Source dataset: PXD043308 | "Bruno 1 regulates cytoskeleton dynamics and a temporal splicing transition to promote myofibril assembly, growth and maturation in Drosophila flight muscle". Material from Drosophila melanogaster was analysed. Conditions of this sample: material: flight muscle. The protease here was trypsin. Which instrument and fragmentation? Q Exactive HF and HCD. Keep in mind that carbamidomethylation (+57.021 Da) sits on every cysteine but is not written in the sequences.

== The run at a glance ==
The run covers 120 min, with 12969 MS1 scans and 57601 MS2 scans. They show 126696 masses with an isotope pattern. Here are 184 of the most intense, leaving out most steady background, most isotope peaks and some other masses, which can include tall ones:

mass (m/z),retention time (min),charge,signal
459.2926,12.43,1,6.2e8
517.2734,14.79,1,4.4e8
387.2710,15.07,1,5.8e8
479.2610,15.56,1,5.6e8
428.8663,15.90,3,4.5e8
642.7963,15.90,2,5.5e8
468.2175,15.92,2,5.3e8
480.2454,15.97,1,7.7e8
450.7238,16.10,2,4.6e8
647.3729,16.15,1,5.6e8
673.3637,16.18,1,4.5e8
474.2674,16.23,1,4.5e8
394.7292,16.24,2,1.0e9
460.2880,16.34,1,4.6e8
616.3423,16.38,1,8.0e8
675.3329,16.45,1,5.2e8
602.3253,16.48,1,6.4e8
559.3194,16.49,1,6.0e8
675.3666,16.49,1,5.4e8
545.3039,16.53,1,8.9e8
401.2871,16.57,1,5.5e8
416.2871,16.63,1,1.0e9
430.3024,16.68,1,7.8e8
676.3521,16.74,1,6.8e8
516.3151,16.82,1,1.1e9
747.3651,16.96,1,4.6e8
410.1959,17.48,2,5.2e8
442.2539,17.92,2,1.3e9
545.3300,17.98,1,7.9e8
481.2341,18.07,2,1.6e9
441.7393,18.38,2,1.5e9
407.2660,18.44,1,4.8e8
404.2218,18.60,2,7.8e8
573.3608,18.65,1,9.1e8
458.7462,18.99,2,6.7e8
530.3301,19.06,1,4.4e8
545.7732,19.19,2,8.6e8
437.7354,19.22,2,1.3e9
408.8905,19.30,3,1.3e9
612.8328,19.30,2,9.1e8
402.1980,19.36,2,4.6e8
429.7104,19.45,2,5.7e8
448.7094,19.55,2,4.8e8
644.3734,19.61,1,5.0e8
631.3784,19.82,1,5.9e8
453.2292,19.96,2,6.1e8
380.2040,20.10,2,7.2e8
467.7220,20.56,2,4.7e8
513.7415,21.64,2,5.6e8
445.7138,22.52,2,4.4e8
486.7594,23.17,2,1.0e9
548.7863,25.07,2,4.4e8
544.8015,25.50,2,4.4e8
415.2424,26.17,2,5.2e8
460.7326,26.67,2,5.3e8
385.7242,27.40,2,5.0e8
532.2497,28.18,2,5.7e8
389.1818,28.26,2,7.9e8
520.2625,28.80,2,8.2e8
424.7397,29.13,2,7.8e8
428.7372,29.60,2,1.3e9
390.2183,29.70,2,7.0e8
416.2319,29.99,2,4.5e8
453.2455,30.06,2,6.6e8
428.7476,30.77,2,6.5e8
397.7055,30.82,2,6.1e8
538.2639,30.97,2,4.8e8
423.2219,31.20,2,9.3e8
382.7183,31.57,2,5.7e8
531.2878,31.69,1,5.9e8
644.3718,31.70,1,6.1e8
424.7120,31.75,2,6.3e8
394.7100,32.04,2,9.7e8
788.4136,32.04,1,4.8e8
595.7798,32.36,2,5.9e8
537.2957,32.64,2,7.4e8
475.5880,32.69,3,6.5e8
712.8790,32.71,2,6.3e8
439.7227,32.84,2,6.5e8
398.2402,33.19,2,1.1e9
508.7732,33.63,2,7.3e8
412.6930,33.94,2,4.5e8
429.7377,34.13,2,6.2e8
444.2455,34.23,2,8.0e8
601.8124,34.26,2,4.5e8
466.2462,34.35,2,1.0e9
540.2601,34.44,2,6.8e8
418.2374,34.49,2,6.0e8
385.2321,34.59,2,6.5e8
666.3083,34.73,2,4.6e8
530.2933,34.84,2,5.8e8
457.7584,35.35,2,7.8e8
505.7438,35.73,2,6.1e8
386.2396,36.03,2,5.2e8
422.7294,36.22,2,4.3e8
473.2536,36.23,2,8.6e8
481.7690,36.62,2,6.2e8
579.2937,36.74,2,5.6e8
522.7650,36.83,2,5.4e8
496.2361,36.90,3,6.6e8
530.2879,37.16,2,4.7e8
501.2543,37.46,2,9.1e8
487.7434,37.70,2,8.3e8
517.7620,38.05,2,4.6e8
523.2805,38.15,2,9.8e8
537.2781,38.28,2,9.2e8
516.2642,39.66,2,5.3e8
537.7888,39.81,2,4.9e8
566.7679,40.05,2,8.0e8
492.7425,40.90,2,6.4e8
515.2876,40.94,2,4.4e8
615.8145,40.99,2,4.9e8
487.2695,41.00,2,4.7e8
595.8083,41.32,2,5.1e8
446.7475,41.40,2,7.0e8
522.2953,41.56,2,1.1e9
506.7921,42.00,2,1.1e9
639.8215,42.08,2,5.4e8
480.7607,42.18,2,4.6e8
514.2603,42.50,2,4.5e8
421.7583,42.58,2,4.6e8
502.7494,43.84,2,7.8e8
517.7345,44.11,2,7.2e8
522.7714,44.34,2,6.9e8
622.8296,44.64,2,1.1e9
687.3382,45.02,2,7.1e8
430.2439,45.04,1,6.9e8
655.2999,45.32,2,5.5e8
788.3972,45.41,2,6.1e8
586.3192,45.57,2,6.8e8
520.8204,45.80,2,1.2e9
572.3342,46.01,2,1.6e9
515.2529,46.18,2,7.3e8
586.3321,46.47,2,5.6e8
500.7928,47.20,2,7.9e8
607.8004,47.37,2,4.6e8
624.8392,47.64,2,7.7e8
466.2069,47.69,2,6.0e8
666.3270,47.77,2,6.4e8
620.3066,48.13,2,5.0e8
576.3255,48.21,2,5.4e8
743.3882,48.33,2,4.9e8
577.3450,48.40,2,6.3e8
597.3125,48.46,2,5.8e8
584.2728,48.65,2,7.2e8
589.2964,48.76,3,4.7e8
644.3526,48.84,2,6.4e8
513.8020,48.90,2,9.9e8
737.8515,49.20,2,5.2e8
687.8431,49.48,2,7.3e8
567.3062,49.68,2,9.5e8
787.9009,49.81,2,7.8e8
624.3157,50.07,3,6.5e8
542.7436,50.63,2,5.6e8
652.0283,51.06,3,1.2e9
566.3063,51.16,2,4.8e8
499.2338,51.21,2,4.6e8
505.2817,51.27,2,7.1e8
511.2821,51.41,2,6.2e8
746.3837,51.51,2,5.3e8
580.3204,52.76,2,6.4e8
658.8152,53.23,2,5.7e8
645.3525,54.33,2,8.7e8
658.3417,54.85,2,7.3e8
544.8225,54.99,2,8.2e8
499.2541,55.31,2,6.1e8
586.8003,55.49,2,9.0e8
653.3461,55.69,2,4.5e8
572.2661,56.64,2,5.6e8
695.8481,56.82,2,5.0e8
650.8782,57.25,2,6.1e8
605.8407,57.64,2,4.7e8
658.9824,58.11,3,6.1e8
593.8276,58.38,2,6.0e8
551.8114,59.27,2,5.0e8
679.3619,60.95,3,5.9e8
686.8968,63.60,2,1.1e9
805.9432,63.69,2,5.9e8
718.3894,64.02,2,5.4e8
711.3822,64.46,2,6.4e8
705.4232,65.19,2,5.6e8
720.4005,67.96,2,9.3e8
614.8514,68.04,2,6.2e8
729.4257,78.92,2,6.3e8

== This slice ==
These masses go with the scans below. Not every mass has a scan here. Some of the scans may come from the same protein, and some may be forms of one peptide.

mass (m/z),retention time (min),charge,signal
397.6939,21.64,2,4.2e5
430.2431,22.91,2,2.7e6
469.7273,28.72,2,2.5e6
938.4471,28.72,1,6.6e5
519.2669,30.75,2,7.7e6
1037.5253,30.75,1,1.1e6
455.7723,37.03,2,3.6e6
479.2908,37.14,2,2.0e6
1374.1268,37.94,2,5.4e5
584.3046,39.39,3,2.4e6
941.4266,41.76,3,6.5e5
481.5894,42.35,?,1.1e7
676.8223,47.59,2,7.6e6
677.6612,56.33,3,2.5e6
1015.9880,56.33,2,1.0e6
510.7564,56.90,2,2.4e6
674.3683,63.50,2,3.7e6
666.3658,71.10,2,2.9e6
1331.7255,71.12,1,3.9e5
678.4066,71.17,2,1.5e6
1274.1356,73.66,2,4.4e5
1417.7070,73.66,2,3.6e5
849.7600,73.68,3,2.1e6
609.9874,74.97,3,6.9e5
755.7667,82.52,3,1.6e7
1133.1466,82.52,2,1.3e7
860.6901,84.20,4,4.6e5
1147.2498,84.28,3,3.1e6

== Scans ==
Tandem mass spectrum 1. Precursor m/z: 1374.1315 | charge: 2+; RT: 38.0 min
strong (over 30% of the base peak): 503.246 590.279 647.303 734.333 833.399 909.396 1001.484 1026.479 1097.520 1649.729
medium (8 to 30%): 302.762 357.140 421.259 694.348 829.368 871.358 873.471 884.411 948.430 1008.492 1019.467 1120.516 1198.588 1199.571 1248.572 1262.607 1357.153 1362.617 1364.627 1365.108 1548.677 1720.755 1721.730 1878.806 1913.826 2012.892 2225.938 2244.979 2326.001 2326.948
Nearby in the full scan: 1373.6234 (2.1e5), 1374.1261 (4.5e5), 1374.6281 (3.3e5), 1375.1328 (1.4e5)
Best candidate: LLGHGSESSSAATGENQTADVSGSPSGDK at M+1
Confidence: high, 99%
Not ruled out: -
Peaks accounted for: {"internal PSGD": 357.14, "b4": 421.26, "y5": 503.25, "y6": 590.28, "y7": 647.30, "b7": 694.35, "y8": 734.33, "y9": 833.40, "y10": 948.43, "b11-18": 1008.49, "y11": 1019.47, "b11": 1026.48, "b12": 1097.52, "y12": 1120.52, "b13": 1198.59, "y13": 1248.57, "y14": 1362.62, "prec-18^2": 1364.63, "prec-17^2": 1365.11, "y16": 1548.68, "y17": 1649.73, "y18": 1720.76, "y20": 1878.81, "b20": 1913.83, "b21": 2012.89, "y25": 2326.00}

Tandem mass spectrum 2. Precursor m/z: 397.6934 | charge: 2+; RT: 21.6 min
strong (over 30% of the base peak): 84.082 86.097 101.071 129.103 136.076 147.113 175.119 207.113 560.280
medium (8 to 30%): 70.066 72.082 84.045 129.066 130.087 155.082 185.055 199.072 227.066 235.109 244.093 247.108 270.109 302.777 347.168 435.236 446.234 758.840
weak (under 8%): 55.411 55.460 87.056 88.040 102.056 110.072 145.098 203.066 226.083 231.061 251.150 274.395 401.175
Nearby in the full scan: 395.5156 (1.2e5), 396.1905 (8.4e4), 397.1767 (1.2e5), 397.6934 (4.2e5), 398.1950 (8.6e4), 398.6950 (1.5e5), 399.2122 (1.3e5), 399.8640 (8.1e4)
Best candidate: AYNVGDR
Confidence: low, 55%
Not ruled out: -
Peaks accounted for: {"imm. V": 72.08, "imm. N": 87.06, "imm. D": 88.04, "imm. Y": 136.08, "y1": 175.12, "a2": 207.11, "b2": 235.11, "y3": 347.17, "y4": 446.23, "y5": 560.28}

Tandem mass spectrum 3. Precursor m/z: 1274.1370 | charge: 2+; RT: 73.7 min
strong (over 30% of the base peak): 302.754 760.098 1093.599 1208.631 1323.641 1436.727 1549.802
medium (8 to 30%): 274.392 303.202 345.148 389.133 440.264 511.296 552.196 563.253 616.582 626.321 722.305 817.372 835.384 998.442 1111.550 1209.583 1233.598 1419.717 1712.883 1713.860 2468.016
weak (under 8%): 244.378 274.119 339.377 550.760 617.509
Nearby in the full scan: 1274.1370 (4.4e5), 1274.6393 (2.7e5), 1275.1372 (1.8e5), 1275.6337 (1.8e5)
Best candidate: AVYSDADLYLLDDPLSAVDAHVGK
Confidence: fairly high, 90%
Not ruled out: -
Peaks accounted for: {"y3": 303.20, "internal SDAD": 389.13, "y4": 440.26, "y5": 511.30, "y6": 626.32, "b7": 722.31, "b8-18": 817.37, "b8": 835.38, "b9": 998.44, "y11": 1093.60, "b10": 1111.55, "y12": 1208.63, "y13": 1323.64, "y14-17": 1419.72, "y14": 1436.73, "y15": 1549.80, "y16": 1712.88}

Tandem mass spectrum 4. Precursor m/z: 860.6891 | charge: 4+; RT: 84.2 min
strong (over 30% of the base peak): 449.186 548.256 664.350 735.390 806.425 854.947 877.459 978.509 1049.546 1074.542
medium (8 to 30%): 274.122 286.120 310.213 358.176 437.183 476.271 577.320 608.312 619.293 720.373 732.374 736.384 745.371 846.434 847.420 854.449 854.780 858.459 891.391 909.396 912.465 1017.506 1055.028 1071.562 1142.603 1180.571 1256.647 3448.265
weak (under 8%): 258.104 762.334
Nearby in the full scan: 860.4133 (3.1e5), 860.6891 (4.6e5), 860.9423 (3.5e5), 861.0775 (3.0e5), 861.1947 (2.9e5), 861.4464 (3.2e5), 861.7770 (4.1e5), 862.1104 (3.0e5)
Best candidate: EFSPTEAFPVLLGDIDPAGNLNANVIHQFSAR
Confidence: fairly high, 90%
Not ruled out: -
Peaks accounted for: {"internal PVL": 310.21, "y5": 608.31, "y6": 745.37, "b7": 762.33, "y15^2": 806.43, "y16-17^2": 846.43, "y16^2": 854.95, "y7": 858.46, "b8-18": 891.39, "b8": 909.40, "y17^2": 912.47, "y19-18^2": 1017.51, "y20^2": 1055.03, "y9": 1071.56, "y10": 1142.60, "y11": 1256.65}

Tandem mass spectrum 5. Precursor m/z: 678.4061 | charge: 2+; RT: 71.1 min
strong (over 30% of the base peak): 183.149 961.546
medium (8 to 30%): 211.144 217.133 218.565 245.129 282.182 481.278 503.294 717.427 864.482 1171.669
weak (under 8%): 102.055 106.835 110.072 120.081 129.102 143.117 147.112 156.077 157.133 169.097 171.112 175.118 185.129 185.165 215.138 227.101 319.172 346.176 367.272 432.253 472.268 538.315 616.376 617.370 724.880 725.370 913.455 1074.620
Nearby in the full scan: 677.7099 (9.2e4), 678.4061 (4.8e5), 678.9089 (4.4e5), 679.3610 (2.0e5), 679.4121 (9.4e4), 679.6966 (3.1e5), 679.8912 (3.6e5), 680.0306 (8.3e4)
Best candidate: LAPLPFTLALSGR
Confidence: high, 99%
Not ruled out: -
Peaks accounted for: {"imm. F": 120.08, "a2": 157.13, "internal AP": 169.10, "y1": 175.12, "internal PL-28": 183.15, "b2": 185.13, "internal PL": 211.14, "internal TL": 215.14, "internal PF-28": 217.13, "internal PF": 245.13, "b3": 282.18, "y3": 319.17, "internal PFT": 346.18, "y4": 432.25, "y9-18^2": 472.27, "y9^2": 481.28, "y5": 503.29, "y6": 616.38, "y7": 717.43, "y8": 864.48, "y9": 961.55, "y10": 1074.62, "y11": 1171.67}

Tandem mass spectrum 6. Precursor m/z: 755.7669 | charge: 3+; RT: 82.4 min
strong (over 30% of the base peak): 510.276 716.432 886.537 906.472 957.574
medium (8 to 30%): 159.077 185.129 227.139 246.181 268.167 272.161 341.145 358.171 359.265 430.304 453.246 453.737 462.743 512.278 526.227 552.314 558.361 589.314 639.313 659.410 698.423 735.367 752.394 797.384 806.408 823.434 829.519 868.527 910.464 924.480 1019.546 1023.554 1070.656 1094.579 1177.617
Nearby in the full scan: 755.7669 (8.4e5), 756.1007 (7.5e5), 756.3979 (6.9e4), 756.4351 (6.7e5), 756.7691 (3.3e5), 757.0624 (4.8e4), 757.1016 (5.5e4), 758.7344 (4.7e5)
Best candidate: SALPQDNALLATLAGLGTGAAIVK
Confidence: high, 99%
Not ruled out: -
Peaks accounted for: {"b2": 159.08, "internal AL": 185.13, "y2": 246.18, "b3": 272.16, "internal PQD": 341.15, "y3": 359.27, "y4": 430.30, "internal PQDNA": 526.23, "y6": 558.36, "internal PQDNAL": 639.31, "y7": 659.41, "y8-18": 698.42, "y8": 716.43, "b8": 797.38, "y9": 829.52, "y10-18": 868.53, "y10": 886.54, "b9": 910.46, "y11": 957.57, "b10": 1023.55, "y12": 1070.66, "b11": 1094.58, "b12-18": 1177.62}

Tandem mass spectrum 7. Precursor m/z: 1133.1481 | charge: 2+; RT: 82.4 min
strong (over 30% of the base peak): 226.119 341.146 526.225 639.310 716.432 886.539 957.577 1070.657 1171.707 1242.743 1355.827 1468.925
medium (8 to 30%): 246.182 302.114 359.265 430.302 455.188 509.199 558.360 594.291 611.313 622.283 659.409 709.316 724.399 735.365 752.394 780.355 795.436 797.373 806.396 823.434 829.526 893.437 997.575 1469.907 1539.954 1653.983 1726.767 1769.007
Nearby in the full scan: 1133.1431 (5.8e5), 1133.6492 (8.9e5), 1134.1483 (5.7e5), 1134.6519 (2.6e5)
Same neutral mass as scan 6, at another charge and at about the same time. The peaks in common include scan 6's y4, y6, y7, y8, y9, y10, y11 and y12.
Best candidate: SALPQDNALLATLAGLGTGAAIVK
Confidence: high, 99%
Not ruled out: -
Peaks accounted for: {"internal PQ": 226.12, "y2": 246.18, "internal PQD": 341.15, "y3": 359.27, "y4": 430.30, "internal PQDN": 455.19, "internal PQDNA": 526.23, "y6": 558.36, "b6-18": 594.29, "internal PQDNAL": 639.31, "y7": 659.41, "b7-17": 709.32, "y8": 716.43, "b8-17": 780.36, "b8": 797.37, "y9": 829.53, "y10": 886.54, "b9-17": 893.44, "y11": 957.58, "y21^2": 997.58, "y12": 1070.66, "y13": 1171.71, "y14": 1242.74, "y15": 1355.83, "y16": 1468.93, "y17": 1539.95, "y18": 1653.98, "y19": 1769.01}

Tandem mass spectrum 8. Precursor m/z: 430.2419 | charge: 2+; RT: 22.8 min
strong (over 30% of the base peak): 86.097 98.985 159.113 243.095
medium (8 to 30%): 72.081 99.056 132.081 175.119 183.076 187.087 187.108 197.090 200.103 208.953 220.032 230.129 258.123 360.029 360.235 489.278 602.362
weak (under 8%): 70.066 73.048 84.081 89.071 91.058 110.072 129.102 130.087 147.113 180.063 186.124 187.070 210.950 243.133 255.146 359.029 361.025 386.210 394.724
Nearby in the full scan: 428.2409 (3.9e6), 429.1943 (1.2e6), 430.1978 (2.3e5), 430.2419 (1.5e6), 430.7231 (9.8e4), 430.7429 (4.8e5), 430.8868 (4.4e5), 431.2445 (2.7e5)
Best candidate: no peptide assigned

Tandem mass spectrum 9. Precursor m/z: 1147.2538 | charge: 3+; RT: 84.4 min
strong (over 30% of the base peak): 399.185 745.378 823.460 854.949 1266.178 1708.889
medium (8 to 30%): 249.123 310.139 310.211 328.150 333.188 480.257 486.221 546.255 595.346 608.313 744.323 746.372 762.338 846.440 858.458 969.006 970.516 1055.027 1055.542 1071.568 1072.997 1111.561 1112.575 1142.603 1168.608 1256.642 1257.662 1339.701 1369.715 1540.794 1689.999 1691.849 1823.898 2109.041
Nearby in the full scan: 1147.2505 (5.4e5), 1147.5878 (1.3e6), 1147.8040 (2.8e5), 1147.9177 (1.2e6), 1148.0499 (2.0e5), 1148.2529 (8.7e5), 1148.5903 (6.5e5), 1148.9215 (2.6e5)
Same neutral mass as scan 4, in a different charge state and at about the same time. Recurring here: scan 4's y5, y6, y7, y9, y10, y11, y16^2 and y20^2.
Best candidate: EFSPTEAFPVLLGDIDPAGNLNANVIHQFSAR
Confidence: high, 99%
Not ruled out: -
Peaks accounted for: {"a2": 249.12, "internal PTE-18": 310.14, "internal PVL": 310.21, "internal PTE": 328.15, "y3": 333.19, "internal PTEA": 399.19, "y4": 480.26, "internal PTEAF": 546.26, "internal PVLLGD": 595.35, "y5": 608.31, "b7-18": 744.32, "y6": 745.38, "b7": 762.34, "y16-17^2": 846.44, "y16^2": 854.95, "y7": 858.46, "y18^2": 969.01, "y20^2": 1055.03, "y9": 1071.57, "y21^2": 1111.56, "y10": 1142.60, "y11": 1256.64, "y24-17^2": 1257.66, "y24^2": 1266.18, "y25^2": 1339.70, "y12": 1369.72, "y14": 1540.79, "y16-17": 1691.85, "y16": 1708.89, "y17": 1823.90, "y20": 2109.04}

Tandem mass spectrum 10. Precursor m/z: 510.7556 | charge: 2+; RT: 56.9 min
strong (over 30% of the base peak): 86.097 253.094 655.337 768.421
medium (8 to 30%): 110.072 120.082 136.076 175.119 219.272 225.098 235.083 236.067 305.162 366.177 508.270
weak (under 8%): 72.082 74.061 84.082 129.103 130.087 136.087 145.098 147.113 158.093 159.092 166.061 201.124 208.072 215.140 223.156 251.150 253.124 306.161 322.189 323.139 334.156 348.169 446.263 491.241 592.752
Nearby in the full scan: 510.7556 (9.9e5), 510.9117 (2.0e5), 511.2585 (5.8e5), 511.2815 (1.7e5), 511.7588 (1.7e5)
Best candidate: DHIFWFR
Confidence: high, 99%
Not ruled out: -
Peaks accounted for: {"imm. L/I": 86.10, "imm. H": 110.07, "imm. F": 120.08, "y1-17": 158.09, "imm. W": 159.09, "y1": 175.12, "internal HI-28": 223.16, "a2": 225.10, "b2-18": 235.08, "internal HI": 251.15, "b2": 253.09, "y2-17": 305.16, "internal FW-28": 306.16, "y2": 322.19, "internal FW": 334.16, "b3-18": 348.17, "b3": 366.18, "y3-17": 491.24, "y3": 508.27, "y4": 655.34, "y5": 768.42}

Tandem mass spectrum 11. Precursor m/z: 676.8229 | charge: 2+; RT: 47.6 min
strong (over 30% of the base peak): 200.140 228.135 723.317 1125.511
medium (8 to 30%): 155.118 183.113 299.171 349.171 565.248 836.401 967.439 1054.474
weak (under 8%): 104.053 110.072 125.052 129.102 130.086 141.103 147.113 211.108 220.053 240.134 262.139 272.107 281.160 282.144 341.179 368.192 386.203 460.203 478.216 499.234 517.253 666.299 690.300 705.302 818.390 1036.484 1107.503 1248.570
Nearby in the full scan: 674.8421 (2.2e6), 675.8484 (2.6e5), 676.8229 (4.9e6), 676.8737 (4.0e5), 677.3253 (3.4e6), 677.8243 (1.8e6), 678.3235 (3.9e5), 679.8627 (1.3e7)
Best candidate: NIASMLGTSESDK
Confidence: high, 99%
Not ruled out: -
Peaks accounted for: {"imm. M": 104.05, "y1-18": 129.10, "y1-17": 130.09, "y1": 147.11, "a2": 200.14, "b2-17": 211.11, "b2": 228.14, "y2": 262.14, "b3-18": 281.16, "b3-17": 282.14, "b3": 299.17, "y3": 349.17, "b4-18": 368.19, "b4": 386.20, "y4-18": 460.20, "y4": 478.22, "b5-18": 499.23, "y5": 565.25, "y6": 666.30, "y7-18": 705.30, "y7": 723.32, "y8-18": 818.39, "y8": 836.40, "y9": 967.44, "y10": 1054.47, "y11-18": 1107.50, "y11": 1125.51}

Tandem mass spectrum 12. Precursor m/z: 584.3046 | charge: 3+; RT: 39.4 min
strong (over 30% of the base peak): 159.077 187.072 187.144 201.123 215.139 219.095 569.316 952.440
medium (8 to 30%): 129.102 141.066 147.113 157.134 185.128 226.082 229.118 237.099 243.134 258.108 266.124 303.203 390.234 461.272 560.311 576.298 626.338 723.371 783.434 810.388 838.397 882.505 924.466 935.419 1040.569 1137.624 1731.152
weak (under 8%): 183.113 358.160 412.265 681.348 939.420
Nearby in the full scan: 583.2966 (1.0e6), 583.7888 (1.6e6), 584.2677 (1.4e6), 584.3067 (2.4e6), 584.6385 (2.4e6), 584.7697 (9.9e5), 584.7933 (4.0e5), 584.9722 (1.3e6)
Best candidate: DAALENPGTVEELHKK
Confidence: high, 99%
Not ruled out: -
Peaks accounted for: {"y1-18": 129.10, "y1": 147.11, "a2": 159.08, "b2": 187.07, "b3": 258.11, "internal VEE": 358.16, "y3": 412.27, "y10-18^2": 560.31, "y10^2": 569.32, "y11^2": 626.34, "y6": 783.43, "y7": 882.51, "y9": 1040.57, "y10": 1137.62}

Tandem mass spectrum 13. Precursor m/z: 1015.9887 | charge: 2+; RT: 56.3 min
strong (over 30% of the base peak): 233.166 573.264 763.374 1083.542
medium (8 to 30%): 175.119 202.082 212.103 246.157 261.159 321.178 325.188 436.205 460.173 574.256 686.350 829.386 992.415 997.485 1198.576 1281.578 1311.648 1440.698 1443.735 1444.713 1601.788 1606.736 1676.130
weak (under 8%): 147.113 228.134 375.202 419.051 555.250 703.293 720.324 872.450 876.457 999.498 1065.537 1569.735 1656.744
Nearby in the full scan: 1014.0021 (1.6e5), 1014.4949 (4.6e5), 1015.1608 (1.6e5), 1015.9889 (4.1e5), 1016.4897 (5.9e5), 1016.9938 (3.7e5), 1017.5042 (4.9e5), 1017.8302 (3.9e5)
Best candidate: FLNSEELDPNSVLHDSSK
Confidence: high, 99%
Not ruled out: -
Peaks accounted for: {"y1": 147.11, "internal NS": 202.08, "internal PN": 212.10, "internal LN": 228.13, "a2": 233.17, "b2": 261.16, "y3": 321.18, "b3": 375.20, "y4": 436.21, "y5-18": 555.25, "y5": 573.26, "b5-17": 574.26, "y6": 686.35, "b6-17": 703.29, "b6": 720.32, "y8": 872.45, "y10-18": 1065.54, "y10": 1083.54, "y11": 1198.58, "y12": 1311.65, "y13": 1440.70, "y14": 1569.74}

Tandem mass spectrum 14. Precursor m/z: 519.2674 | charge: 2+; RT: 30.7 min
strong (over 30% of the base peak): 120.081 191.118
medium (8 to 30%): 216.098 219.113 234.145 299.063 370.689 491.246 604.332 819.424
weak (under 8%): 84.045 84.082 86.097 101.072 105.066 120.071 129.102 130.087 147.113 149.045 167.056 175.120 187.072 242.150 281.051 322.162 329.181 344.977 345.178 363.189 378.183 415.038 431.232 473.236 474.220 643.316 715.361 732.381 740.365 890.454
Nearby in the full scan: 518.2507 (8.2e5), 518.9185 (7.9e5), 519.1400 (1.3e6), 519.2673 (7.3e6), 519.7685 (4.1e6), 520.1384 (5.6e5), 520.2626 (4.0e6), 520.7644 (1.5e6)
Best candidate: FASQIQESK
Confidence: high, 99%
Not ruled out: -
Peaks accounted for: {"imm. E-18": 84.05, "imm. K-17": 84.08, "imm. L/I": 86.10, "imm. Q": 101.07, "imm. F": 120.08, "y1-18": 129.10, "y1-17": 130.09, "y1": 147.11, "a2": 191.12, "internal SQ": 216.10, "b2": 219.11, "y2": 234.15, "internal QI": 242.15, "internal SQI": 329.18, "y3-18": 345.18, "y3": 363.19, "y4-18": 473.24, "y4-17": 474.22, "y4": 491.25, "y5": 604.33, "y6-17": 715.36, "y6": 732.38, "y7": 819.42, "y8": 890.45}

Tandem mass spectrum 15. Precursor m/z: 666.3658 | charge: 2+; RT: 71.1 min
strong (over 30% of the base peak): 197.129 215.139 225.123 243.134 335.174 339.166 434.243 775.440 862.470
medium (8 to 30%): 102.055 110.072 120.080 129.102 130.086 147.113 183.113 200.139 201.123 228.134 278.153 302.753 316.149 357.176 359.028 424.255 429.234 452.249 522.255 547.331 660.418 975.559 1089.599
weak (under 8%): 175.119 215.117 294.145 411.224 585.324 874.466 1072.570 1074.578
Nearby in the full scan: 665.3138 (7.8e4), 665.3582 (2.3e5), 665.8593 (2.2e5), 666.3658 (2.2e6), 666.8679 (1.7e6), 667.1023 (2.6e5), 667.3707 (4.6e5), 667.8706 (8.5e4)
Best candidate: ELNLSDIIVGMK
Confidence: high, 99%
Not ruled out: -
Peaks accounted for: {"a1": 102.06, "y1-18": 129.10, "y1-17": 130.09, "y1": 147.11, "internal LS-18": 183.11, "internal LN-28": 200.14, "internal LS": 201.12, "a2": 215.14, "b2-18": 225.12, "internal LN": 228.13, "b2": 243.13, "y2": 278.15, "internal LSD": 316.15, "y3": 335.17, "b3-18": 339.17, "b3": 357.18, "internal LSDI": 429.23, "y4": 434.24, "b4-18": 452.25, "y5": 547.33, "y6": 660.42, "y7": 775.44, "y8": 862.47, "y9": 975.56, "y10-17": 1072.57, "y10": 1089.60}

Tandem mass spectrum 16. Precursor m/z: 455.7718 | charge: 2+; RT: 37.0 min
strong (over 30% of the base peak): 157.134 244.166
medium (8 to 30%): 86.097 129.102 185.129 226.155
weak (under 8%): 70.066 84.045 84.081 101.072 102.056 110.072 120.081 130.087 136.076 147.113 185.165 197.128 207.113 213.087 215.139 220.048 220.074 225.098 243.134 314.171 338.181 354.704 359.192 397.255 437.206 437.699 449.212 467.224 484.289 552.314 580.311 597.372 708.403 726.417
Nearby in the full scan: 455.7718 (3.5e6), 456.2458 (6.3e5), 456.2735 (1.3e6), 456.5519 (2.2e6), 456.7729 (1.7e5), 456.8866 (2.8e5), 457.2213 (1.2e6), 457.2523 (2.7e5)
Best candidate: ALELSHLK
Confidence: high, 99%
Not ruled out: -
Peaks accounted for: {"imm. E-18": 84.05, "imm. K-17": 84.08, "imm. L/I": 86.10, "imm. E": 102.06, "imm. H": 110.07, "y1-18": 129.10, "y1-17": 130.09, "y1": 147.11, "a2": 157.13, "b2": 185.13, "b3": 314.17, "internal LSH": 338.18, "y6-18^2": 354.70, "y3": 397.26, "internal ELSH": 467.22, "y4": 484.29, "y5": 597.37, "y6-18": 708.40, "y6": 726.42}

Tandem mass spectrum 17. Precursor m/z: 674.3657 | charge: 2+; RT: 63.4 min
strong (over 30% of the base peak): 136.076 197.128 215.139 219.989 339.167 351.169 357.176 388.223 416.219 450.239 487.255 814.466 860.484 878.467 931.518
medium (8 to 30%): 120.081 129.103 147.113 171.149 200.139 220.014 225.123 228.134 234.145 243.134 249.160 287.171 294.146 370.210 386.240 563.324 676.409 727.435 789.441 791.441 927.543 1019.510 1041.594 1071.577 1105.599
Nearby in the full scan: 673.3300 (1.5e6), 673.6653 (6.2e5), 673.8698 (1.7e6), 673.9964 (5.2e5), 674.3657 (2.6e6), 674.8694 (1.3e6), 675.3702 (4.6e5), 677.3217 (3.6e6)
Relative to scan 15, this peptide measures about 16.00 Da heavier. Shared peaks include that scan's b2, b3 and y1. Shifted by that mass: scan 15's y2 to 294.15, y3 to 351.17, y4 to 450.24, y5 to 563.32, y6 to 676.41.
Best candidate: ELNLSDIIVGM[+15.9949]K
Confidence: high, 99%
Not ruled out: -
Peaks accounted for: {"y1-18": 129.10, "y1": 147.11, "a2": 215.14, "b2-18": 225.12, "b2": 243.13, "y3-64": 287.17, "y2": 294.15, "b3-18": 339.17, "y3": 351.17, "b3": 357.18, "y4-64": 386.24, "y4": 450.24, "y5": 563.32, "y6": 676.41, "y7-64": 727.44, "y7": 791.44, "y8-64": 814.47, "y8": 878.47, "y10-64": 1041.59, "y10": 1105.60}

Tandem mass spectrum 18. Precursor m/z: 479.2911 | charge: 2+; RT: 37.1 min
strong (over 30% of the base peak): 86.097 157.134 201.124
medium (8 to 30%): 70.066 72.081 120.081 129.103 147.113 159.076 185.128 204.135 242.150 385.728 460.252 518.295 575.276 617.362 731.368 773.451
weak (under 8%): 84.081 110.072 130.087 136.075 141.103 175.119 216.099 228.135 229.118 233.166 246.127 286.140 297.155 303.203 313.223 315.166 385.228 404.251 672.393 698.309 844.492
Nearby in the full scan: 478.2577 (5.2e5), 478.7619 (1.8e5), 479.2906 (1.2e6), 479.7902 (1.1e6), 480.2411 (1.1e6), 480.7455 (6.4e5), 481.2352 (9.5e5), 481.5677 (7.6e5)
Best candidate: LAGVVNTVGK
Confidence: high, 99%
Not ruled out: -
Peaks accounted for: {"imm. V": 72.08, "imm. K-17": 84.08, "imm. L/I": 86.10, "y1-18": 129.10, "y1-17": 130.09, "y1": 147.11, "a2": 157.13, "b2": 185.13, "internal TV": 201.12, "y2": 204.14, "internal NT": 216.10, "internal AGV": 228.14, "b3": 242.15, "internal VNT-18": 297.16, "y3": 303.20, "internal VNT": 315.17, "y4": 404.25, "y5": 518.30, "y6": 617.36, "y8": 773.45, "y9": 844.49}
Likely interfering peptide: DLGVDTSPR, charge 2, m/z 480.24; its peaks: y1 175.12, b2 229.12, b3 286.14, y4 460.25, y5 575.28, y7 731.37

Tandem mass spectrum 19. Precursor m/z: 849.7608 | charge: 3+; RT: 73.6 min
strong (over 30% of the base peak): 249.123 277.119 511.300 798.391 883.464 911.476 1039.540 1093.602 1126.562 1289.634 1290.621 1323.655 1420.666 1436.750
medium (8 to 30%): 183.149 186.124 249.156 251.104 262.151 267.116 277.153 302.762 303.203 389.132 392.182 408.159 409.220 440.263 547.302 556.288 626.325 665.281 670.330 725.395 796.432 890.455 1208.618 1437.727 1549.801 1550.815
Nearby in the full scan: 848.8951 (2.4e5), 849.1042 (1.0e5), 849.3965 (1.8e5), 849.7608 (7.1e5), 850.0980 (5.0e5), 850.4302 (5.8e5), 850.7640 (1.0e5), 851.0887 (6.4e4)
The same neutral mass as scan 3, at another charge and at about the same time. Shared peaks include that scan's y3, y4, y5, y6, y11, y12, y13 and y14.
Best candidate: AVYSDADLYLLDDPLSAVDAHVGK
Confidence: high, 99%
Not ruled out: -
Peaks accounted for: {"y2-18": 186.12, "y3": 303.20, "internal SDAD": 389.13, "internal DLY": 392.18, "y4": 440.26, "y5": 511.30, "y11^2": 547.30, "y6": 626.33, "y7": 725.40, "y8": 796.43, "y9": 883.46, "y11": 1093.60, "y12": 1208.62, "y13": 1323.66, "y14": 1436.75}

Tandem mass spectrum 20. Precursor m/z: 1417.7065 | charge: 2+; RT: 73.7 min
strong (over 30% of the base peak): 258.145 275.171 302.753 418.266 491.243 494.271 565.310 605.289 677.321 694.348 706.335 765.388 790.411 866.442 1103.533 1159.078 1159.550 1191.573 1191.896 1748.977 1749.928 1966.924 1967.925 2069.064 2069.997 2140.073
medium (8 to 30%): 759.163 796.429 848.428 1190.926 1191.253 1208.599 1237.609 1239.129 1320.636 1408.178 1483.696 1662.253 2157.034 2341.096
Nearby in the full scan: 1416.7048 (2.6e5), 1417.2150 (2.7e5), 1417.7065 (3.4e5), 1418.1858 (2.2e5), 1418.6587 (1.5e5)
Best candidate: ELSLQASHPPANYFEQMVLWTDQK at M+2
Confidence: low, 55%
Not ruled out: -
Peaks accounted for: {"y2-17": 258.15, "y2": 275.17, "y4": 491.24, "y5": 677.32, "y6": 790.41, "b8-18": 848.43, "b8": 866.44, "prec-17^2": 1408.18, "y16": 1966.92, "y16 13C": 1967.93}

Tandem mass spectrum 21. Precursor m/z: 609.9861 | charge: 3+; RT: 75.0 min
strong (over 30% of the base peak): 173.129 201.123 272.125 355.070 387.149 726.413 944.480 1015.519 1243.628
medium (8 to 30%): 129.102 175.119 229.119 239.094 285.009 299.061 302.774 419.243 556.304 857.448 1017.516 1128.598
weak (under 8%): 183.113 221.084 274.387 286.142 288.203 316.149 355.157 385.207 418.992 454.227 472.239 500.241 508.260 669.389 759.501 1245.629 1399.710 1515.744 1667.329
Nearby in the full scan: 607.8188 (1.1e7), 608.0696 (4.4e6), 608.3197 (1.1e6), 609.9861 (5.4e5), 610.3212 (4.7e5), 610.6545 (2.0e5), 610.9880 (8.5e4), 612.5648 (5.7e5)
Best candidate: ISIDGVDIASMGLHMLR
Confidence: high, 99%
Not ruled out: -
Peaks accounted for: {"a2": 173.13, "y1": 175.12, "b2-18": 183.11, "b2": 201.12, "internal ID": 229.12, "internal DGV": 272.13, "internal IDG": 286.14, "y2": 288.20, "internal SID": 316.15, "internal IDGV": 385.21, "internal DGVD": 387.15, "y3": 419.24, "y9^2": 508.26, "y4": 556.30, "y5": 669.39, "y6": 726.41, "y7": 857.45, "y8": 944.48, "y9": 1015.52, "y10": 1128.60, "y11": 1243.63, "y13": 1399.71}

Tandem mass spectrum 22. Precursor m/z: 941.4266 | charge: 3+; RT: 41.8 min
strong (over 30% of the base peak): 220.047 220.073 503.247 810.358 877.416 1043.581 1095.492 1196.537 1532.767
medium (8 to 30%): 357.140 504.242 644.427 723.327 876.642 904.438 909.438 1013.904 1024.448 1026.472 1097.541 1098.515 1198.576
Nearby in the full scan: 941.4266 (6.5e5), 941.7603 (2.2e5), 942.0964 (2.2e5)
Best candidate: LLGHGSESSSAATGENQTADVSGYPSGDK
Confidence: fairly high, 90%
Not ruled out: -
Peaks accounted for: {"internal PSGD": 357.14, "y5": 503.25, "y7": 723.33, "y8": 810.36, "y9": 909.44, "y10": 1024.45, "b11": 1026.47, "y11": 1095.49, "b12": 1097.54, "y12": 1196.54, "b13": 1198.58}

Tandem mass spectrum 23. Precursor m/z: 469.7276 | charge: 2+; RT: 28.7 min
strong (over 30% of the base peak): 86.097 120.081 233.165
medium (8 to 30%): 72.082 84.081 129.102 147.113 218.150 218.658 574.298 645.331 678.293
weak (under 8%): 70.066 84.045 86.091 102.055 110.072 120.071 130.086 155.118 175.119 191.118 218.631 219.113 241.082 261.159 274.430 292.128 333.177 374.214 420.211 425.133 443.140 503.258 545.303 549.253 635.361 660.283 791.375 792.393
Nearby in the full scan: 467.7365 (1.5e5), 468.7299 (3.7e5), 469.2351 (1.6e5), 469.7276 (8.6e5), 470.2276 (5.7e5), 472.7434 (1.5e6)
Best candidate: FIEESDAK
Confidence: high, 99%
Not ruled out: -
Peaks accounted for: {"imm. E-18": 84.05, "imm. K-17": 84.08, "imm. L/I": 86.10, "imm. E": 102.06, "imm. F": 120.08, "y1-18": 129.10, "y1-17": 130.09, "y1": 147.11, "y2": 218.15, "a2": 233.17, "b2": 261.16, "y3": 333.18, "y4": 420.21, "y5": 549.25, "y6-18": 660.28, "y6": 678.29, "y7": 791.38}
Likely interfering peptide: SGFAAEAQR, charge 2, m/z 468.73; its peaks: y1 175.12, b3 292.13, y3 374.21, y4 503.26, y5 574.30, y6 645.33

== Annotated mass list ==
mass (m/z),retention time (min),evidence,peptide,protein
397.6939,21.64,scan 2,AYNVGDR (uncertain),"MRP, if the peptide is right"
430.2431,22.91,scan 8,unknown,-
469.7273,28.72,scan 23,FIEESDAK,MRP
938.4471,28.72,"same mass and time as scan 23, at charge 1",FIEESDAK,MRP
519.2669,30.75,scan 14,FASQIQESK,Tom40
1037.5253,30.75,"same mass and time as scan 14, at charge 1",FASQIQESK,Tom40
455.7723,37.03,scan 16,ALELSHLK,MRP
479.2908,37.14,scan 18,LAGVVNTVGK,MRP
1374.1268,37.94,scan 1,LLGHGSESSSAATGENQTADVSGSPSGDK at M+1,a variant or close relative of mRpS31
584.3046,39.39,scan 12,DAALENPGTVEELHKK,Tom40
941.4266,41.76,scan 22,LLGHGSESSSAATGENQTADVSGYPSGDK,mRpS31
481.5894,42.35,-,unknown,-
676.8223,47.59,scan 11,NIASMLGTSESDK,mRpS31
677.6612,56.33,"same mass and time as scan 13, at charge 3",FLNSEELDPNSVLHDSSK,MRP
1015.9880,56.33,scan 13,FLNSEELDPNSVLHDSSK,MRP
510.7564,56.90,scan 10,DHIFWFR,mRpS31
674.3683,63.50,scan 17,ELNLSDIIVGM[+15.9949]K,mRpS31
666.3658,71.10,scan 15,ELNLSDIIVGMK,mRpS31
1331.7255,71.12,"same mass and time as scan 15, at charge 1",ELNLSDIIVGMK,mRpS31
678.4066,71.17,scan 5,LAPLPFTLALSGR,Tom40
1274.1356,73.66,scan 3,AVYSDADLYLLDDPLSAVDAHVGK,MRP
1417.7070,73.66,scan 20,ELSLQASHPPANYFEQMVLWTDQK at M+2 (uncertain),"mRpS31, if the peptide is right"
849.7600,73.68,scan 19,AVYSDADLYLLDDPLSAVDAHVGK,MRP
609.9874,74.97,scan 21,ISIDGVDIASMGLHMLR,MRP
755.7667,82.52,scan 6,SALPQDNALLATLAGLGTGAAIVK,GEO09659p1 (Q6NP72)
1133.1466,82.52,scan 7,SALPQDNALLATLAGLGTGAAIVK,GEO09659p1 (Q6NP72)
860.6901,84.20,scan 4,EFSPTEAFPVLLGDIDPAGNLNANVIHQFSAR,Tom40
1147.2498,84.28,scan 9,EFSPTEAFPVLLGDIDPAGNLNANVIHQFSAR,Tom40

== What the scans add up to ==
- Scans 1, 10, 11, 15, 17 and 22: 5 peptides of Small ribosomal subunit protein mS31 (mRpS31, Q95S88) or of its close relatives. Scan 20 may belong here too.
- Scans 3, 13, 16, 18, 19, 21 and 23: 6 peptides of ABC-type glutathione-S-conjugate transporter (MRP, Q7KTC7). These scans cover residues 628-645, 701-710, 784-807, 1190-1197, 1367-1383 and 1418-1425 of its 1548 residues. Scan 2 may belong here too.
- Scans 4, 5, 9, 12 and 14: 4 peptides of Mitochondrial import receptor subunit TOM40 homolog 1 (Tom40, Q9U4L6). These scans cover residues 54-69, 120-151, 156-164 and 315-327 of its 344 residues.